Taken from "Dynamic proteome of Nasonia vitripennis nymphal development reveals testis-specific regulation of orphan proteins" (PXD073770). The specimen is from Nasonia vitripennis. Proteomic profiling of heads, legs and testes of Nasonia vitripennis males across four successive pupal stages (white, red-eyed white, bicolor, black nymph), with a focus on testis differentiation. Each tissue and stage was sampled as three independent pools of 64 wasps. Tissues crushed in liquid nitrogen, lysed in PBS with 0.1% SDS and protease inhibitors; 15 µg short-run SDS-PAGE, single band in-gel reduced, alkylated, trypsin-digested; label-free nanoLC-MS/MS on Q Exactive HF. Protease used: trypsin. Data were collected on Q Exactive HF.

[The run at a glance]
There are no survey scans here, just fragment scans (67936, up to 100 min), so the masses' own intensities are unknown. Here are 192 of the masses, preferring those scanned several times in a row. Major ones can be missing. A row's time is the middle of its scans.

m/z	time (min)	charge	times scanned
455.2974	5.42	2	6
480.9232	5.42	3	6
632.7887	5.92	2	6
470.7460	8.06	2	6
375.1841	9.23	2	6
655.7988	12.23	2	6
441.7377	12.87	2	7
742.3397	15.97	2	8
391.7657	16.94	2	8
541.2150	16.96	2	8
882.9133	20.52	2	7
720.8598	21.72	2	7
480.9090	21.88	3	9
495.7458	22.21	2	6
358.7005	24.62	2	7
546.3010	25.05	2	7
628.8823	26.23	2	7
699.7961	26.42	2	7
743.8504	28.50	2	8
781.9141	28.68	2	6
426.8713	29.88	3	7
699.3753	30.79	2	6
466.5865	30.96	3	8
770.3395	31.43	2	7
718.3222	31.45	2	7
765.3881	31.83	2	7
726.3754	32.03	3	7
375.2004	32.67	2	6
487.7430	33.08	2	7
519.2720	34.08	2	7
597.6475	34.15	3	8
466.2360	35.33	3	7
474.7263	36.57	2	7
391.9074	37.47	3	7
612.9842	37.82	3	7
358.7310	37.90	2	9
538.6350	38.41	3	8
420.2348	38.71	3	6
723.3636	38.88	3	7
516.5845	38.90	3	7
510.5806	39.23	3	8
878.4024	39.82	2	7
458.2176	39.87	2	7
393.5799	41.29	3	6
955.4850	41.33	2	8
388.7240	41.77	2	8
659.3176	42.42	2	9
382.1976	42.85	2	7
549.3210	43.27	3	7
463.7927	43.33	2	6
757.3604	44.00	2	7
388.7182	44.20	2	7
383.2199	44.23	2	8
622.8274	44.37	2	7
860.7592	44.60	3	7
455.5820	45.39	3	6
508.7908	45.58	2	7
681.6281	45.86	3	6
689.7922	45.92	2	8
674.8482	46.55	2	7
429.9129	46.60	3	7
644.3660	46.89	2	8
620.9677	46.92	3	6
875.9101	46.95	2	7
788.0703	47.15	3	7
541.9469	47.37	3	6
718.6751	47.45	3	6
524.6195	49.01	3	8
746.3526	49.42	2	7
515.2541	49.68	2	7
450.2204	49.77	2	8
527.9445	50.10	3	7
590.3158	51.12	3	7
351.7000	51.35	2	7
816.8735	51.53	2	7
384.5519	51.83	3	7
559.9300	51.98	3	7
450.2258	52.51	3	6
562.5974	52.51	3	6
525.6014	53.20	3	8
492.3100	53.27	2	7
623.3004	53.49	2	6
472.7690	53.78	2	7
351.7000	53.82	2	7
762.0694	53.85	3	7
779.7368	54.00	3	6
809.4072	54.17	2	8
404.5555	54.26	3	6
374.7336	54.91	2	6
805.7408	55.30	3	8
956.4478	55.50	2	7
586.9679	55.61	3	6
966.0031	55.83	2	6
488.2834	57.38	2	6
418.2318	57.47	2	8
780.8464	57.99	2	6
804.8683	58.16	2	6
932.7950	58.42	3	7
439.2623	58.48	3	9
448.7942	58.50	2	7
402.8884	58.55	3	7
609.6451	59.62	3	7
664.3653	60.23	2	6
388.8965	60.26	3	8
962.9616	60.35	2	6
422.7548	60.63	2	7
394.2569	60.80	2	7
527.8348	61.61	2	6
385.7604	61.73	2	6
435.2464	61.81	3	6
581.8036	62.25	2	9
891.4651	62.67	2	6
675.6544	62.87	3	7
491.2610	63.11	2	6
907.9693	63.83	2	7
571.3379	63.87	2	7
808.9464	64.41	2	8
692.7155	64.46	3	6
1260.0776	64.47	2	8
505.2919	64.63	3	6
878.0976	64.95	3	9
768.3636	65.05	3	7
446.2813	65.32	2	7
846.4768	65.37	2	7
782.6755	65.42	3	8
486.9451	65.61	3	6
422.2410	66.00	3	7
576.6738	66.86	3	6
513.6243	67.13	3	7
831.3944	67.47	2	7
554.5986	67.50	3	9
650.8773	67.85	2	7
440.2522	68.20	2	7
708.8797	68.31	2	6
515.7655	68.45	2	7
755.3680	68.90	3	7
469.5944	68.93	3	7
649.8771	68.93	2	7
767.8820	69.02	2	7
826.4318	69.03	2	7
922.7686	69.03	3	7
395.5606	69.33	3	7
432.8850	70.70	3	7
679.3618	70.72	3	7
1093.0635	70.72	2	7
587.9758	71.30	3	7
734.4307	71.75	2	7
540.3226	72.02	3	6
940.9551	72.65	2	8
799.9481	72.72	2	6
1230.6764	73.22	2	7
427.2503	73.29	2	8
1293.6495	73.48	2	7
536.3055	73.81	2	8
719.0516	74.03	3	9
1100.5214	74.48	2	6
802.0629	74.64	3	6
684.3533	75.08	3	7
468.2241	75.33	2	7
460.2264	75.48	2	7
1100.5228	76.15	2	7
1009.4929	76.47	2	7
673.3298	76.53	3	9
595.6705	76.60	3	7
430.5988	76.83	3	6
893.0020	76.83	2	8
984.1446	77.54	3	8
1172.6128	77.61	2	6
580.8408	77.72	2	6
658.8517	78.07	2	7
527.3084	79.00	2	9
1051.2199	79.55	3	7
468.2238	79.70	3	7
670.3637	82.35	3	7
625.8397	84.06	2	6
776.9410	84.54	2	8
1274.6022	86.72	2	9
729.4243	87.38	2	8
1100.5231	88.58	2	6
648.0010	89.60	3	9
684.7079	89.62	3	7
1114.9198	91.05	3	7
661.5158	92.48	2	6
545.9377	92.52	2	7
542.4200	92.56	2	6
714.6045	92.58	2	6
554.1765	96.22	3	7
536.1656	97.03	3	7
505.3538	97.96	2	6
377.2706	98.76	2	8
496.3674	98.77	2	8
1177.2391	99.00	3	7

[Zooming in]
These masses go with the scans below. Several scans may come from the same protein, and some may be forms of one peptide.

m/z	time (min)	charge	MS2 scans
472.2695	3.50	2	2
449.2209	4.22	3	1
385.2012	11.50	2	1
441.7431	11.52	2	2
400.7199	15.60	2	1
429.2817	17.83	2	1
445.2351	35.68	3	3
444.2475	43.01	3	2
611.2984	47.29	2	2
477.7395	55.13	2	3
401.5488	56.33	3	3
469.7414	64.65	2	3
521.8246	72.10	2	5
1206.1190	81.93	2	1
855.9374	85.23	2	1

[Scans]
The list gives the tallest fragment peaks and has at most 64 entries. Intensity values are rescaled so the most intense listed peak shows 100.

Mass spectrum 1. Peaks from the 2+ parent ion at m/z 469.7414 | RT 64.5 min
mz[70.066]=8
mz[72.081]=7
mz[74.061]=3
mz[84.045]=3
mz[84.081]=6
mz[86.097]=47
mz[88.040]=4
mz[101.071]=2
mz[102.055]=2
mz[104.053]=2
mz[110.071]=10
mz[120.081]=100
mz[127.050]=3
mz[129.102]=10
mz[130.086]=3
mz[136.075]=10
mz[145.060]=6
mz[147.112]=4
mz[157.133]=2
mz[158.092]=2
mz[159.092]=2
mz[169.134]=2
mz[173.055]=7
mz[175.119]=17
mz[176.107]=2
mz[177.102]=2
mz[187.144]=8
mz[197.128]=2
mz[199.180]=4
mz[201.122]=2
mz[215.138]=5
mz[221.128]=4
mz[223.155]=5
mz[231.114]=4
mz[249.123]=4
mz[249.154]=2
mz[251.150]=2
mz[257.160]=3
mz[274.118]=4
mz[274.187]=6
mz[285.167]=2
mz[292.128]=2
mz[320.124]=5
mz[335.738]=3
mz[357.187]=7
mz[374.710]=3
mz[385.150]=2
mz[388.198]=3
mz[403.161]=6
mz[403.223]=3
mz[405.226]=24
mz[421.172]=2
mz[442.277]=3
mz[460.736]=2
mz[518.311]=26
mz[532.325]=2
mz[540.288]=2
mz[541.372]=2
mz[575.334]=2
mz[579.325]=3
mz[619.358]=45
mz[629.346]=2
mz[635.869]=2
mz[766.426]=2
Peptide: DGFTIMVR, probability 99%
From: GH18 domain-containing protein (100115837, A0A7M7G1W5)
Explained peaks: 175.119 y1; 274.187 y2; 405.226 y3; 518.311 y4; 619.358 y5; 766.426 y6; 173.055 b2; 320.124 b3; 421.172 b4; 158.092 y1-NH3; 257.160 y2-NH3; 388.198 y3-NH3; 374.710 y6-H2O++; 403.223 y7-H2O++; 403.161 b4-H2O; 88.040 a1; 145.060 a2; 292.128 a3; 460.736 precursor-H2O++; 187.144 int TI-CO; 197.128 int TI-H2O; 215.138 int TI; 221.128 int FT-CO; 231.114 int MV; 249.123 int FT; 72.081 imm V; 74.061 imm T; 86.097 imm L/I; 104.053 imm M; 120.081 imm F

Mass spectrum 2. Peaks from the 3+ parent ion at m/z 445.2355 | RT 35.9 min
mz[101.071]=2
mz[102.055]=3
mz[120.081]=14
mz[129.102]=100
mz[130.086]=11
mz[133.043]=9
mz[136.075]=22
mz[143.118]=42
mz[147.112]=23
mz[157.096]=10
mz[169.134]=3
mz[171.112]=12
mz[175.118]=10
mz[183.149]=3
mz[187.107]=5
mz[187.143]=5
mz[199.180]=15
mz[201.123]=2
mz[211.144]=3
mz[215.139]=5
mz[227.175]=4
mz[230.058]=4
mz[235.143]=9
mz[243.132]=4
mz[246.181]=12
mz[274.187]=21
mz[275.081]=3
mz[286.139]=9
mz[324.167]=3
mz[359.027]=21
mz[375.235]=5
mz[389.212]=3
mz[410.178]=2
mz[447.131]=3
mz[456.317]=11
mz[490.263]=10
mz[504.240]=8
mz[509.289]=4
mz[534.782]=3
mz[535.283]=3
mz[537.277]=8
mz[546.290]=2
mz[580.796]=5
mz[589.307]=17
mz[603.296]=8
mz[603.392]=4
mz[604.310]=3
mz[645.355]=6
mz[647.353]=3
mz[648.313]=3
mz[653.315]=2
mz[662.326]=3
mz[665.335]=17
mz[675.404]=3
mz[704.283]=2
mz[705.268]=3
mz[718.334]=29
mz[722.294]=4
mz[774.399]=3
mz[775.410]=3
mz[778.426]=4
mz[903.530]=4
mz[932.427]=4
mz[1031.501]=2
Peptide: GVC[+57.0215]NGDKFPIVK, probability 99%
From: GH18 domain-containing protein (100115837, A0A7M7G1W5)
Explained peaks: 147.112 y1; 246.181 y2; 456.317 y4; 603.392 y5; 903.530 y8; 509.289 y9++; 589.307 y10++; 157.096 b2; 130.086 y1-NH3; 580.796 y10-NH3++; 129.102 a2; 447.131 int C[+57.0215]NGD; 120.081 imm F; 133.043 imm C(cam)

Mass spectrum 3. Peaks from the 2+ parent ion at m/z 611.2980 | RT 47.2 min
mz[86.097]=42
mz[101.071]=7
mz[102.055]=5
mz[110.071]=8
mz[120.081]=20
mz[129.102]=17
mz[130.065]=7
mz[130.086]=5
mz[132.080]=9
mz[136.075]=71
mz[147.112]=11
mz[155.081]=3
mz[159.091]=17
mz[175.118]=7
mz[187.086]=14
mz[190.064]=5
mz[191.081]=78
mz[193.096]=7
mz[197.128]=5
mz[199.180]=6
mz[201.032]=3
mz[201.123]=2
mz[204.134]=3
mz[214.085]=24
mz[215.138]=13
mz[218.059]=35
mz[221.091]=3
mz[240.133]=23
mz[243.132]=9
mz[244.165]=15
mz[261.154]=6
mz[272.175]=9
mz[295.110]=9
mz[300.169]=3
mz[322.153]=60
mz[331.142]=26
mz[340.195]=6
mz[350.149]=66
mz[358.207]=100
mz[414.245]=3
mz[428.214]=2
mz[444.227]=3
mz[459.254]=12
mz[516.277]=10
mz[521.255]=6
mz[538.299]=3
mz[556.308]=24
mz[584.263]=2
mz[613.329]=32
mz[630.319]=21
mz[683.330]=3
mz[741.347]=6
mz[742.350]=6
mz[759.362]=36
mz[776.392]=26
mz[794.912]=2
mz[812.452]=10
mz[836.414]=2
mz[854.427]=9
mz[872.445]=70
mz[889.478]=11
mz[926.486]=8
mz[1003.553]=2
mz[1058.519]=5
Peptide: YWLENGTPGGK, probability 99%
From: GH18 domain-containing protein (100115837, A0A7M7G1W5)
Explained peaks: 147.112 y1; 204.134 y2; 261.154 y3; 358.207 y4; 459.254 y5; 516.277 y6; 630.319 y7; 759.362 y8; 872.445 y9; 1058.519 y10; 350.149 b2; 129.102 y1-H2O; 130.086 y1-NH3; 340.195 y4-H2O; 741.347 y8-H2O; 854.427 y9-H2O; 428.214 y9-NH3++; 521.255 y10-NH3++; 322.153 a2; 155.081 int PG; 215.138 int LE-CO; 243.132 int LE; 272.175 int WL-CO; 300.169 int WL; 86.097 imm L/I; 102.055 imm E; 136.075 imm Y; 159.091 imm W
Probably co-isolated: GC[+57.0215]LLYGPPGTGK, 2+, precursor 610.31. Ions: 218.059 b2; 331.142 b3; 444.227 b4; 556.308 y6; 613.329 y7; 776.392 y8; 889.478 y9

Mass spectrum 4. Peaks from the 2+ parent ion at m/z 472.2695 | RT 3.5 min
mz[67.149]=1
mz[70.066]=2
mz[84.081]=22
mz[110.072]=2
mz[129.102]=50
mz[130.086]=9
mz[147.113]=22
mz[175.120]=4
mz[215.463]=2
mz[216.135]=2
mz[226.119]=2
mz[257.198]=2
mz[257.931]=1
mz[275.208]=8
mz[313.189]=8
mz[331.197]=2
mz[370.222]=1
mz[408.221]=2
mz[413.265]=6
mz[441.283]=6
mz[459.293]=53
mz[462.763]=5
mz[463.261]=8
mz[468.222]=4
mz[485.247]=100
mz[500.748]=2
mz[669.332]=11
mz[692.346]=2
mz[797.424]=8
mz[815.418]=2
Peptide: RVNDPSKK, probability 98%
From: GH18 domain-containing protein (100115837, A0A7M7G1W5)
Explained peaks: 147.113 y1; 275.208 y2; 459.293 y4; 370.222 b3; 485.247 b4; 669.332 b6; 797.424 b7; 129.102 y1-H2O; 130.086 y1-NH3; 257.198 y2-H2O; 441.283 y4-H2O; 468.222 b4-NH3; 463.261 precursor-H2O++; 216.135 int SK; 313.189 int PSK; 70.066 imm P; 84.081 imm K-NH3

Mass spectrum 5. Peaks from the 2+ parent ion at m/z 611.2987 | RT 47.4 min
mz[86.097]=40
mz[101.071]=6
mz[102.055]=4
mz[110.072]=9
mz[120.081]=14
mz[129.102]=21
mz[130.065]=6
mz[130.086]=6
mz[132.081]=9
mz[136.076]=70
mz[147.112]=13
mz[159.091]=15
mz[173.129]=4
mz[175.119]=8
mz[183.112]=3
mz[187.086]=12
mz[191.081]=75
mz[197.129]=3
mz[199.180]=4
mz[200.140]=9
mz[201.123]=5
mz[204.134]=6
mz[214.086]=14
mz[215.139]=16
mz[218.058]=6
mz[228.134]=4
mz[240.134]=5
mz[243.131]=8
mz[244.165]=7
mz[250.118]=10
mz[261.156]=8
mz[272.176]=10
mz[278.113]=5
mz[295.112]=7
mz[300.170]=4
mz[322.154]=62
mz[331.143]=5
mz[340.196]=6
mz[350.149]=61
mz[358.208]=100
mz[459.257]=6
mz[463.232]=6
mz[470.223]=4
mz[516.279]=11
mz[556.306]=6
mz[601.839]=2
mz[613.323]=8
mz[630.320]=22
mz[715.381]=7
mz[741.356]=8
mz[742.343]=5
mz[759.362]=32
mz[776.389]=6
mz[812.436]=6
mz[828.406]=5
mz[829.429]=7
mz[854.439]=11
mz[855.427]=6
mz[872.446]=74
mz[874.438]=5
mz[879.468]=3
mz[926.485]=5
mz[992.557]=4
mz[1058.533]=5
The same precursor as scan 3 and at about the same time. Recurring here: scan 3's y3, y4, y5, y6, y7, y8, y9 and y10.
Peptide: YWLENGTPGGK, probability 99%
From: GH18 domain-containing protein (100115837, A0A7M7G1W5)
Explained peaks: 147.112 y1; 204.134 y2; 261.156 y3; 358.208 y4; 459.257 y5; 516.279 y6; 630.320 y7; 759.362 y8; 872.446 y9; 1058.533 y10; 350.149 b2; 463.232 b3; 129.102 y1-H2O; 130.086 y1-NH3; 340.196 y4-H2O; 741.356 y8-H2O; 854.439 y9-H2O; 855.427 y9-NH3; 322.154 a2; 272.176 int WL-CO; 300.170 int WL; 86.097 imm L/I; 102.055 imm E; 136.076 imm Y; 159.091 imm W

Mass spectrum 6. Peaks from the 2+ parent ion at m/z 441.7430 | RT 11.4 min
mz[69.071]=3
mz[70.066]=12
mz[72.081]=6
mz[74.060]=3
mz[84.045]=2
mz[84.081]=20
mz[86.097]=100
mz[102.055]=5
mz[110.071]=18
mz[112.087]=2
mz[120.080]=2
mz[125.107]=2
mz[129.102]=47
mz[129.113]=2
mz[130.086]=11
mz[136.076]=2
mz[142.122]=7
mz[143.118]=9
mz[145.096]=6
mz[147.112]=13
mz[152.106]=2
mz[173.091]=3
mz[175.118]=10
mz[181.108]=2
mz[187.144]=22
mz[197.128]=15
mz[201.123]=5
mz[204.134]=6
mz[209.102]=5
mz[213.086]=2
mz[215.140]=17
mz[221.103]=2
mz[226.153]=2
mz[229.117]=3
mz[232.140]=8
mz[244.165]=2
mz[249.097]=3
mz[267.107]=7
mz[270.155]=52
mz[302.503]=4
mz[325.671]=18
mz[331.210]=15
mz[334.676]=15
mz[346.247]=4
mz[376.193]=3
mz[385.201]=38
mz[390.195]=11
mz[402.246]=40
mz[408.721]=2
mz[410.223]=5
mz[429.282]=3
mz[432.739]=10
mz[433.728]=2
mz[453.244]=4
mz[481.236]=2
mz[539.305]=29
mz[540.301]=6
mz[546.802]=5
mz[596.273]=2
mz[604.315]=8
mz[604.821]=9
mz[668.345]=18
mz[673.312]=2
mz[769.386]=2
Peptide: LTEHAVGR, probability 99%
From: GH18 domain-containing protein (100115837, A0A7M7G1W5)
Explained peaks: 175.118 y1; 232.140 y2; 331.210 y3; 402.246 y4; 539.305 y5; 270.155 y5++; 668.345 y6; 334.676 y6++; 769.386 y7; 385.201 y7++; 215.140 b2; 481.236 b4; 325.671 y6-H2O++; 376.193 y7-H2O++; 197.128 b2-H2O; 187.144 a2; 453.244 a4; 432.739 precursor-H2O++; 181.108 int HA-CO; 209.102 int HA; 249.097 int EH-H2O; 267.107 int EH; 72.081 imm V; 74.060 imm T; 84.045 imm E-H2O; 86.097 imm L/I; 102.055 imm E; 110.071 imm H; 112.087 imm R-NH3; 129.113 imm R

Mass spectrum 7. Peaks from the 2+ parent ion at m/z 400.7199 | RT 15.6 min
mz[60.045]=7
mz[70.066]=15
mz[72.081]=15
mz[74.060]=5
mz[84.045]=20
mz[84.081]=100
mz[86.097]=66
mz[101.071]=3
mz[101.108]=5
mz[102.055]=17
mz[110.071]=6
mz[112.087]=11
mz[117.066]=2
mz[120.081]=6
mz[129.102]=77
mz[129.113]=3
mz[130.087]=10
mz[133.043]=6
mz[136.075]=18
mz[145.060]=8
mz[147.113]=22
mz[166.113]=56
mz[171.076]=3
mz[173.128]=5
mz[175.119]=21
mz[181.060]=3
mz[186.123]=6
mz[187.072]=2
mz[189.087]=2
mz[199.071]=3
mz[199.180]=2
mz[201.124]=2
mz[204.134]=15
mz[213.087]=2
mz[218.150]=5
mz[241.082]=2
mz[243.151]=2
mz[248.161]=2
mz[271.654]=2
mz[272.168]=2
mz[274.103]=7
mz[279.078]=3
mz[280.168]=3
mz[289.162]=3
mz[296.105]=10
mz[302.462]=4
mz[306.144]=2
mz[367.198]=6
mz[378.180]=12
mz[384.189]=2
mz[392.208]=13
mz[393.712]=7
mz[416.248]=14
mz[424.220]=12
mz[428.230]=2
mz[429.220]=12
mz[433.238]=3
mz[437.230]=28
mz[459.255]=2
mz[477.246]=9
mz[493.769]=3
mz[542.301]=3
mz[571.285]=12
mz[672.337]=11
Peptide: KTFGYGK, probability 99%
From: GH18 domain-containing protein (100115837, A0A7M7G1W5)
Explained peaks: 147.113 y1; 204.134 y2; 367.198 y3; 424.220 y4; 571.285 y5; 672.337 y6; 129.102 y1-H2O; 130.087 y1-NH3; 186.123 y2-H2O; 101.108 a1; 392.208 precursor-NH3++; 74.060 imm T; 84.081 imm K-NH3; 120.081 imm F; 136.075 imm Y

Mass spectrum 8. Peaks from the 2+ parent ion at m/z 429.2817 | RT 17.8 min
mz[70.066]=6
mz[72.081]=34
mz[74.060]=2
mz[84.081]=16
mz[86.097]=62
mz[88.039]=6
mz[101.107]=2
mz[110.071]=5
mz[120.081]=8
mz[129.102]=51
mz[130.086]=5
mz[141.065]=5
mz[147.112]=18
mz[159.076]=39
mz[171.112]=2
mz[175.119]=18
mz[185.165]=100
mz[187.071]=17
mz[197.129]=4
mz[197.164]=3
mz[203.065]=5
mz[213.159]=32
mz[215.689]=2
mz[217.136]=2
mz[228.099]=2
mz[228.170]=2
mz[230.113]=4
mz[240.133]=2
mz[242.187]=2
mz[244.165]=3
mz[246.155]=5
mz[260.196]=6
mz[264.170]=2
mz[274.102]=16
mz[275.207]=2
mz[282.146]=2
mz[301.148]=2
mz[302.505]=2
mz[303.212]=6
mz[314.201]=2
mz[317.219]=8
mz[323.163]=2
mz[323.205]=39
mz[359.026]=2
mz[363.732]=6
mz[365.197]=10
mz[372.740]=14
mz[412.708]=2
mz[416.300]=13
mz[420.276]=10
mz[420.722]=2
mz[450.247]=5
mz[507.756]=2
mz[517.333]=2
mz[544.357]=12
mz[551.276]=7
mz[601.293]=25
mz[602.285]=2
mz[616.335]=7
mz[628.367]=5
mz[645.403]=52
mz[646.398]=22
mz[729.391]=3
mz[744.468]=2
Peptide: LVTQLKR, probability 99%
From: GH18 domain-containing protein (100115837, A0A7M7G1W5)
Explained peaks: 175.119 y1; 303.212 y2; 416.300 y3; 544.357 y4; 645.403 y5; 323.205 y5++; 744.468 y6; 372.740 y6++; 213.159 b2; 314.201 b3; 264.170 y4-NH3++; 628.367 y5-NH3; 363.732 y6-H2O++; 185.165 a2; 420.276 precursor-H2O++; 230.113 int TQ; 242.187 int LK; 72.081 imm V; 74.060 imm T; 84.081 imm K-NH3; 86.097 imm L/I; 101.107 imm K

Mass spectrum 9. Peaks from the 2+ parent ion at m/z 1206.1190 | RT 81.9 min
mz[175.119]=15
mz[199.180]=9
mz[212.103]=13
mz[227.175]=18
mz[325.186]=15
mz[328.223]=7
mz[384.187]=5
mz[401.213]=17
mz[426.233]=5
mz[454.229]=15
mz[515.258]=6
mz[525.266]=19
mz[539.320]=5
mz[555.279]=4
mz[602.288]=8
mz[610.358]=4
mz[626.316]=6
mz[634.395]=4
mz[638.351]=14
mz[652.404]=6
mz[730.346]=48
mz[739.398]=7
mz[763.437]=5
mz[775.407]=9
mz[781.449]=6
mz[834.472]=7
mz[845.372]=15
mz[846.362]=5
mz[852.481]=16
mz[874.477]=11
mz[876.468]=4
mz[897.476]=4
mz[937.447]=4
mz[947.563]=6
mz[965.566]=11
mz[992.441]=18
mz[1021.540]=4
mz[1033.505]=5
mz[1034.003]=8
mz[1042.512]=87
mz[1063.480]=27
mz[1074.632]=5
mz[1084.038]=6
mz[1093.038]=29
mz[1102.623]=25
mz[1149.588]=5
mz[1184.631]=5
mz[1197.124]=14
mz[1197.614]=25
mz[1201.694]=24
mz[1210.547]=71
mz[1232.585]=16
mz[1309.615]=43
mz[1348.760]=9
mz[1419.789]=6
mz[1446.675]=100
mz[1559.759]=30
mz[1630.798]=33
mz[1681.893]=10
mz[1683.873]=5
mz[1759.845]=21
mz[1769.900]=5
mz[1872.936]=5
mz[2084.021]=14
Peptide: LLTPNLEAIHVFAFDQSNPER, probability 99%
From: GH18 domain-containing protein (100115837, A0A7M7G1W5)
Explained peaks: 175.119 y1; 401.213 y3; 515.258 y4; 602.288 y5; 730.346 y6; 845.372 y7; 992.441 y8; 1063.480 y9; 1210.547 y10; 1309.615 y11; 1446.675 y12; 1559.759 y13; 1630.798 y14; 1759.845 y15; 1872.936 y16; 2084.021 y18; 1042.512 y18++; 1093.038 y19++; 1149.588 y20++; 227.175 b2; 328.223 b3; 539.320 b5; 652.404 b6; 781.449 b7; 852.481 b8; 965.566 b9; 1102.623 b10; 1201.694 b11; 1348.760 b12; 1419.789 b13; 1681.893 b15; 384.187 y3-NH3; 1033.505 y18-H2O++; 1034.003 y18-NH3++; 1084.038 y19-H2O++; 634.395 b6-H2O; 763.437 b7-H2O; 834.472 b8-H2O; 947.563 b9-H2O; 199.180 a2; 1074.632 a10; 1197.124 precursor-H2O++; 1197.614 precursor-NH3++; 212.103 int PN; 325.186 int PNL; 426.233 int LTPN; 454.229 int PNLE; 525.266 int PNLEA; 638.351 int PNLEAI

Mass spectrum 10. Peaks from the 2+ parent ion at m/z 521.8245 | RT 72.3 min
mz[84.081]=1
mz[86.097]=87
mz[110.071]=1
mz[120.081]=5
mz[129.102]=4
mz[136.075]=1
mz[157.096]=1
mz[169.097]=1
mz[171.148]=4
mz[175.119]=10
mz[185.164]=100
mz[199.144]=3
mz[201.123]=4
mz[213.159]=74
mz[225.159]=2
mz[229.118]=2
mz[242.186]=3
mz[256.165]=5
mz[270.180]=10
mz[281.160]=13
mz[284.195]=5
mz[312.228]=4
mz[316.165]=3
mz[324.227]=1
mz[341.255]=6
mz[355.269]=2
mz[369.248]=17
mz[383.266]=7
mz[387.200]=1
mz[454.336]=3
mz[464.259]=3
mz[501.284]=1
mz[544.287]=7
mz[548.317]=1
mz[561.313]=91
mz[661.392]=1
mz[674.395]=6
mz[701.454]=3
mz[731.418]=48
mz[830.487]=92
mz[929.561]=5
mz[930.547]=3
Peptide: IVVGIPAFAR, probability 99%
From: GH18 domain-containing protein (100115837, A0A7M7G1W5)
Explained peaks: 175.119 y1; 464.259 y4; 561.313 y5; 281.160 y5++; 674.395 y6; 731.418 y7; 830.487 y8; 929.561 y9; 213.159 b2; 312.228 b3; 369.248 b4; 544.287 y5-NH3; 185.164 a2; 341.255 a4; 129.102 int VG-CO; 157.096 int VG; 169.097 int PA; 171.148 int VV-CO; 199.144 int VV; 256.165 int VVG; 270.180 int VGI; 316.165 int PAF; 387.200 int PAFA; 86.097 imm L/I; 120.081 imm F

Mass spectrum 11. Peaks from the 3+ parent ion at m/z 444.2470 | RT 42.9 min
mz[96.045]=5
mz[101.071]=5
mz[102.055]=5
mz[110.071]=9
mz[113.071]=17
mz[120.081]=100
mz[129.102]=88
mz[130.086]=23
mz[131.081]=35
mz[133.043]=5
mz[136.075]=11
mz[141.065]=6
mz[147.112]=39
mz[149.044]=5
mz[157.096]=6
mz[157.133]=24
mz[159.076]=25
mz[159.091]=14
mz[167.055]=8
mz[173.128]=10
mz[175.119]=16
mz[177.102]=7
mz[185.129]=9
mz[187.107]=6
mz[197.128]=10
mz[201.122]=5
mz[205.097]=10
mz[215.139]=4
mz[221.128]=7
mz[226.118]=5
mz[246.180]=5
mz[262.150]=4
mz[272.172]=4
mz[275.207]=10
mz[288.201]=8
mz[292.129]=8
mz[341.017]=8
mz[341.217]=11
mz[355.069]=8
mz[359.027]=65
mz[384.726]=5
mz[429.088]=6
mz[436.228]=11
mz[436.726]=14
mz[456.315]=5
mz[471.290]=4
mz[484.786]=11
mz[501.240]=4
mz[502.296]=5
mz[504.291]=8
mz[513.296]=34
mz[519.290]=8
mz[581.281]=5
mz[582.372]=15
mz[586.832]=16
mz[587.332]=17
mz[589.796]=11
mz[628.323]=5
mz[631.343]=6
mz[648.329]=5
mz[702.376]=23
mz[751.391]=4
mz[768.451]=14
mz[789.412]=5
Peptide: GTFGSLWHGIKK, probability 99%
From: GH18 domain-containing protein (100115837, A0A7M7G1W5)
Explained peaks: 147.112 y1; 275.207 y2; 582.372 y5; 768.451 y6; 384.726 y6++; 484.786 y8++; 513.296 y9++; 586.832 y10++; 159.076 b2; 129.102 y1-H2O; 130.086 y1-NH3; 504.291 y9-H2O++; 141.065 b2-H2O; 131.081 a2; 173.128 int SL-CO; 177.102 int FG-CO; 201.122 int SL; 205.097 int FG; 292.129 int FGS; 110.071 imm H; 120.081 imm F; 159.091 imm W; 587.332 y10++ isotope

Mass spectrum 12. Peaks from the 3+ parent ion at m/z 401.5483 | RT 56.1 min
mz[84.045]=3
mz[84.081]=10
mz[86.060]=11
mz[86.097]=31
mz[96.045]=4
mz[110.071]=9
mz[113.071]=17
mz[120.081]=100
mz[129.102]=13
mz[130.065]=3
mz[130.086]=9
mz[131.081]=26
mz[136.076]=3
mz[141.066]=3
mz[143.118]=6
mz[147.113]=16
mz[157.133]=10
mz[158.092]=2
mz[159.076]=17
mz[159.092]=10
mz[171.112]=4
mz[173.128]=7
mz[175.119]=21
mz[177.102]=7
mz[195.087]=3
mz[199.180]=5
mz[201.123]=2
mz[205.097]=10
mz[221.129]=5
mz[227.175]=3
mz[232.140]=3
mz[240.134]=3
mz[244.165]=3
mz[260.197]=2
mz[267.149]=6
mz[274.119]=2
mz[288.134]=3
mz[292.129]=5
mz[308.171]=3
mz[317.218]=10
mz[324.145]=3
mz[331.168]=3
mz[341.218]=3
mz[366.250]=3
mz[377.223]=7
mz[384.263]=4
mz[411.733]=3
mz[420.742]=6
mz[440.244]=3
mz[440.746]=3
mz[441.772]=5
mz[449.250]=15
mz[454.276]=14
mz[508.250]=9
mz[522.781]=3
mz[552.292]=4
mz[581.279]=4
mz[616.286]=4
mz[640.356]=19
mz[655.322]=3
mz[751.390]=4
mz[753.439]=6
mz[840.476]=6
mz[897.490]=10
Relative to scan 11, the neutral mass is about 128.10 Da lighter. Recurring here: scan 11's b2 and y1. Shifted by that mass, divided by the ion's charge: that scan's y5 to 454.276 (y4 here), y6 to 640.356 (y5 here), y8++ to 420.742 (y7++ here), y9++ to 449.250 (y8++ here), y10++ to 522.781 (y9++ here).
Peptide: GTFGSLWHGIK, probability 99%
From: GH18 domain-containing protein (100115837, A0A7M7G1W5)
Explained peaks: 147.113 y1; 260.197 y2; 317.218 y3; 454.276 y4; 640.356 y5; 753.439 y6; 377.223 y6++; 840.476 y7; 420.742 y7++; 897.490 y8; 449.250 y8++; 522.781 y9++; 159.076 b2; 129.102 y1-H2O; 130.086 y1-NH3; 411.733 y7-H2O++; 440.244 y8-H2O++; 141.066 b2-H2O; 288.134 b3-H2O; 131.081 a2; 143.118 int GI-CO; 171.112 int GI; 173.128 int SL-CO; 177.102 int FG-CO; 195.087 int HG; 201.123 int SL; 205.097 int FG; 274.119 int FGS-H2O; 292.129 int FGS; 308.171 int HGI; 324.145 int WH; 84.081 imm K-NH3; 86.097 imm L/I; 110.071 imm H; 120.081 imm F; 159.092 imm W; 440.746 y8-H2O++ isotope

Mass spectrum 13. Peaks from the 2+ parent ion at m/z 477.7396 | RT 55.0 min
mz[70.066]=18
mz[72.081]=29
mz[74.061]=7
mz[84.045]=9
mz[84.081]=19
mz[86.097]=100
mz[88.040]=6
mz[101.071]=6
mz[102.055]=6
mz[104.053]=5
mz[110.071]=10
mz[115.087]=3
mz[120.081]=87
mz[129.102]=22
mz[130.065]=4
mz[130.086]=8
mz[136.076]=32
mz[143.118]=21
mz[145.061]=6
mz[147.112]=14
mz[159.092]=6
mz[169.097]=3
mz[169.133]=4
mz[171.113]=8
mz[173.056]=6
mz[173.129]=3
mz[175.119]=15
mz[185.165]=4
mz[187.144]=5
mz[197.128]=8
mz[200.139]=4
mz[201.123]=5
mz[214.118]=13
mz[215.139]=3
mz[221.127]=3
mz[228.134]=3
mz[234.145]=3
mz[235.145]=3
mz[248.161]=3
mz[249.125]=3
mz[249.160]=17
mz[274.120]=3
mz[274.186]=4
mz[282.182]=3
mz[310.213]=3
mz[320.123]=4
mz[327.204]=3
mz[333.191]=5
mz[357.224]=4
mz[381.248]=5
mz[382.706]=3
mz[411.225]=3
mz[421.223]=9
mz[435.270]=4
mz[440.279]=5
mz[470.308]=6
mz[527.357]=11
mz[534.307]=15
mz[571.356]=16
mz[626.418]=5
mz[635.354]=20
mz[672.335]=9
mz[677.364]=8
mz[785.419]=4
Relative to scan 1, the neutral mass is about 16.00 Da heavier. Recurring here: that scan's b2, b3, y1 and y2. Moved by the same mass: scan 1's y3 to 421.223, y4 to 534.307, y5 to 635.354.
Peptide: DGFTIM[+15.9949]VR, probability 99%
From: GH18 domain-containing protein (100115837, A0A7M7G1W5)
Explained peaks: 175.119 y1; 274.186 y2; 421.223 y3; 534.307 y4; 635.354 y5; 173.056 b2; 320.123 b3; 357.224 y3-CH4SO; 470.308 y4-CH4SO; 571.356 y5-CH4SO; 382.706 y6-H2O++; 411.225 y7-H2O++; 88.040 a1; 145.061 a2; 187.144 int TI-CO; 197.128 int TI-H2O; 215.139 int TI; 221.127 int FT-CO; 249.125 int FT; 72.081 imm V; 74.061 imm T; 86.097 imm L/I; 104.053 imm M; 120.081 imm F

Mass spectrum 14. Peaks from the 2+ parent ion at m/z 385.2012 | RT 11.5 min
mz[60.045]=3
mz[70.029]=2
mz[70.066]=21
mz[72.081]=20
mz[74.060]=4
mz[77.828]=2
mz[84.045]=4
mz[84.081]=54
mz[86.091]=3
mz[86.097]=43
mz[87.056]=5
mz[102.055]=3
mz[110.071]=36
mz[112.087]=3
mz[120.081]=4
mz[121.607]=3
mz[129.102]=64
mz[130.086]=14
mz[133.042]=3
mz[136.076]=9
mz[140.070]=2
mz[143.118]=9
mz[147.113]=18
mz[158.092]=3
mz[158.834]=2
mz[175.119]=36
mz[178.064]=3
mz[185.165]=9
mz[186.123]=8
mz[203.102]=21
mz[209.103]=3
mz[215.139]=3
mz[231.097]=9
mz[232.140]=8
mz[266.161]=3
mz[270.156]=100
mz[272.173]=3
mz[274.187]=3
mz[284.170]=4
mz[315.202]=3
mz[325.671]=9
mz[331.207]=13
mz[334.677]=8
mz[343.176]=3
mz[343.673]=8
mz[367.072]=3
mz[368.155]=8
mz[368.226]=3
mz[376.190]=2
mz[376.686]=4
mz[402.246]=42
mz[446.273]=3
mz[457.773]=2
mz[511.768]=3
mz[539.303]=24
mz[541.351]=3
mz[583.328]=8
Relative to scan 6, this peptide measures about 113.08 Da lighter. The peaks in common include that scan's y1, y2, y3, y4, y5, y5++ and y6++. Shifted by that mass: that scan's b4 to 368.155 (b3 here).
Peptide: TEHAVGR, probability 99%
From: GH18 domain-containing protein (100115837, A0A7M7G1W5)
Explained peaks: 175.119 y1; 232.140 y2; 331.207 y3; 402.246 y4; 539.303 y5; 270.156 y5++; 334.677 y6++; 231.097 b2; 368.155 b3; 158.092 y1-NH3; 325.671 y6-H2O++; 74.060 a1; 203.102 a2; 376.686 precursor-NH3++; 209.103 int HA; 72.081 imm V; 84.045 imm E-H2O; 102.055 imm E; 110.071 imm H; 112.087 imm R-NH3

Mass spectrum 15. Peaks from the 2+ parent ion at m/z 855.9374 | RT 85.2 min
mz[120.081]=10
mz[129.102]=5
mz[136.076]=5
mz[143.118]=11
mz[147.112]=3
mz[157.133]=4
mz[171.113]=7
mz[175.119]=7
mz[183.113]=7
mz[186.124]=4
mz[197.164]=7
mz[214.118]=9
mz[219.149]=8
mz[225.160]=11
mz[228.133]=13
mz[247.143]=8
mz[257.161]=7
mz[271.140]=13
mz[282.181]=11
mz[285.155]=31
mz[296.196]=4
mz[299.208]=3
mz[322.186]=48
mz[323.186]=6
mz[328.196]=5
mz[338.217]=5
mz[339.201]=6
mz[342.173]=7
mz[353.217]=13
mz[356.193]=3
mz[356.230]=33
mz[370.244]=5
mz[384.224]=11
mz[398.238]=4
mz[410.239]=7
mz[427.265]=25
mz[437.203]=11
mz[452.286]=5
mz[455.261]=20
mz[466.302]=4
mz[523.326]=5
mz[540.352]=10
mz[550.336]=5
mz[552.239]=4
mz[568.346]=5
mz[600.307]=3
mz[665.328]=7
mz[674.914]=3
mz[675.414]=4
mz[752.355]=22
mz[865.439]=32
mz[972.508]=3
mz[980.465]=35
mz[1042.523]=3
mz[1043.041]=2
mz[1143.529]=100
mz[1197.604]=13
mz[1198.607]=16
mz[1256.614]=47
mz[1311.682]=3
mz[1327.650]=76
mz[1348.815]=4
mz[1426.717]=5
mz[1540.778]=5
Peptide: GLGGVAIYDLSLDDFR, probability 99%
From: GH18 domain-containing protein (100115837, A0A7M7G1W5)
Explained peaks: 175.119 y1; 322.186 y2; 552.239 y4; 665.328 y5; 752.355 y6; 865.439 y7; 980.465 y8; 1143.529 y9; 1256.614 y10; 1327.650 y11; 1426.717 y12; 171.113 b2; 228.133 b3; 285.155 b4; 384.224 b5; 455.261 b6; 568.346 b7; 550.336 b7-H2O; 143.118 a2; 257.161 a4; 356.230 a5; 427.265 a6; 540.352 a7; 214.118 int GGV; 120.081 imm F; 136.076 imm Y

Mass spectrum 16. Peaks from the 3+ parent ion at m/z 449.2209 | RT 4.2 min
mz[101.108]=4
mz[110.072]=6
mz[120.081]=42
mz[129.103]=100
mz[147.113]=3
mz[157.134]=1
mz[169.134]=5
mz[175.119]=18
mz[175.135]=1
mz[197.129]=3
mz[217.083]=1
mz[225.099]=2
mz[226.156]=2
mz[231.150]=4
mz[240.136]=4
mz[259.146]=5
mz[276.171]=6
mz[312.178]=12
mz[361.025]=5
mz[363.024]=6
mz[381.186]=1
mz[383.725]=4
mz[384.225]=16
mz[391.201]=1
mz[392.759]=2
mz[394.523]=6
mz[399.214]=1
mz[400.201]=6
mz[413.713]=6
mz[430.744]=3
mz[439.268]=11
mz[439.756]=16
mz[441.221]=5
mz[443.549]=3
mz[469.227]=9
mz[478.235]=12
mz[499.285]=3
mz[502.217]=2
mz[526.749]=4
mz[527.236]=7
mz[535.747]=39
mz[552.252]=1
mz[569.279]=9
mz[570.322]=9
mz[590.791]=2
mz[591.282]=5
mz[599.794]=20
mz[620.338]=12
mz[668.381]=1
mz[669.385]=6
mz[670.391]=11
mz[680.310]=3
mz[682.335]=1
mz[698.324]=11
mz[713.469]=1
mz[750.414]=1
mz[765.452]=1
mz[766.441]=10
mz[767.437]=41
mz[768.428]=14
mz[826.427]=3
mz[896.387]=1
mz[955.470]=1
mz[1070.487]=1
Peptide: FKDEKEQEHR, probability 99%
From: GH18 domain-containing protein (100115837, A0A7M7G1W5)
Explained peaks: 175.119 y1; 312.178 y2; 441.221 y3; 569.279 y4; 698.324 y5; 826.427 y6; 413.713 y6++; 955.470 y7; 478.235 y7++; 1070.487 y8; 535.747 y8++; 599.794 y9++; 400.201 y9+++; 276.171 b2; 391.201 b3; 552.252 y4-NH3; 680.310 y5-H2O; 469.227 y7-H2O++; 526.749 y8-H2O++; 527.236 y8-NH3++; 590.791 y9-H2O++; 591.282 y9-NH3++; 259.146 b2-NH3; 443.549 precursor-NH3+++; 502.217 int DEKE; 101.108 imm K; 110.072 imm H; 120.081 imm F

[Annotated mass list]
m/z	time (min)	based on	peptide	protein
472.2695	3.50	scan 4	RVNDPSKK	GH18 domain-containing protein (A0A7M7G1W5)
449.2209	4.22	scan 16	FKDEKEQEHR	GH18 domain-containing protein (A0A7M7G1W5)
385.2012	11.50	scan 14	TEHAVGR	GH18 domain-containing protein (A0A7M7G1W5)
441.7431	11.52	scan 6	LTEHAVGR	GH18 domain-containing protein (A0A7M7G1W5)
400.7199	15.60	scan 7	KTFGYGK	GH18 domain-containing protein (A0A7M7G1W5)
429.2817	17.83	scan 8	LVTQLKR	GH18 domain-containing protein (A0A7M7G1W5)
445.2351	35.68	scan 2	GVC[+57.0215]NGDKFPIVK	GH18 domain-containing protein (A0A7M7G1W5)
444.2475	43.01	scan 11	GTFGSLWHGIKK	GH18 domain-containing protein (A0A7M7G1W5)
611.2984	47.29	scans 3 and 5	YWLENGTPGGK	GH18 domain-containing protein (A0A7M7G1W5)
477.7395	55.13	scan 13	DGFTIM[+15.9949]VR	GH18 domain-containing protein (A0A7M7G1W5)
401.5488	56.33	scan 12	GTFGSLWHGIK	GH18 domain-containing protein (A0A7M7G1W5)
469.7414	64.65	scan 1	DGFTIMVR	GH18 domain-containing protein (A0A7M7G1W5)
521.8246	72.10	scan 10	IVVGIPAFAR	GH18 domain-containing protein (A0A7M7G1W5)
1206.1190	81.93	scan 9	LLTPNLEAIHVFAFDQSNPER	GH18 domain-containing protein (A0A7M7G1W5)
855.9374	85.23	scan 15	GLGGVAIYDLSLDDFR	GH18 domain-containing protein (A0A7M7G1W5)

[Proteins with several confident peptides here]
- Scans 1, 2, 3, 4, 5, 6, 7, 8, 9, 10, 11, 12, 13, 14, 15 and 16: 14 peptides of GH18 domain-containing protein (100115837, A0A7M7G1W5). These scans cover residues 95-101, 170-205, 236-256, 285-305, 348-355, 358-365 and 404-431 of its 437 residues.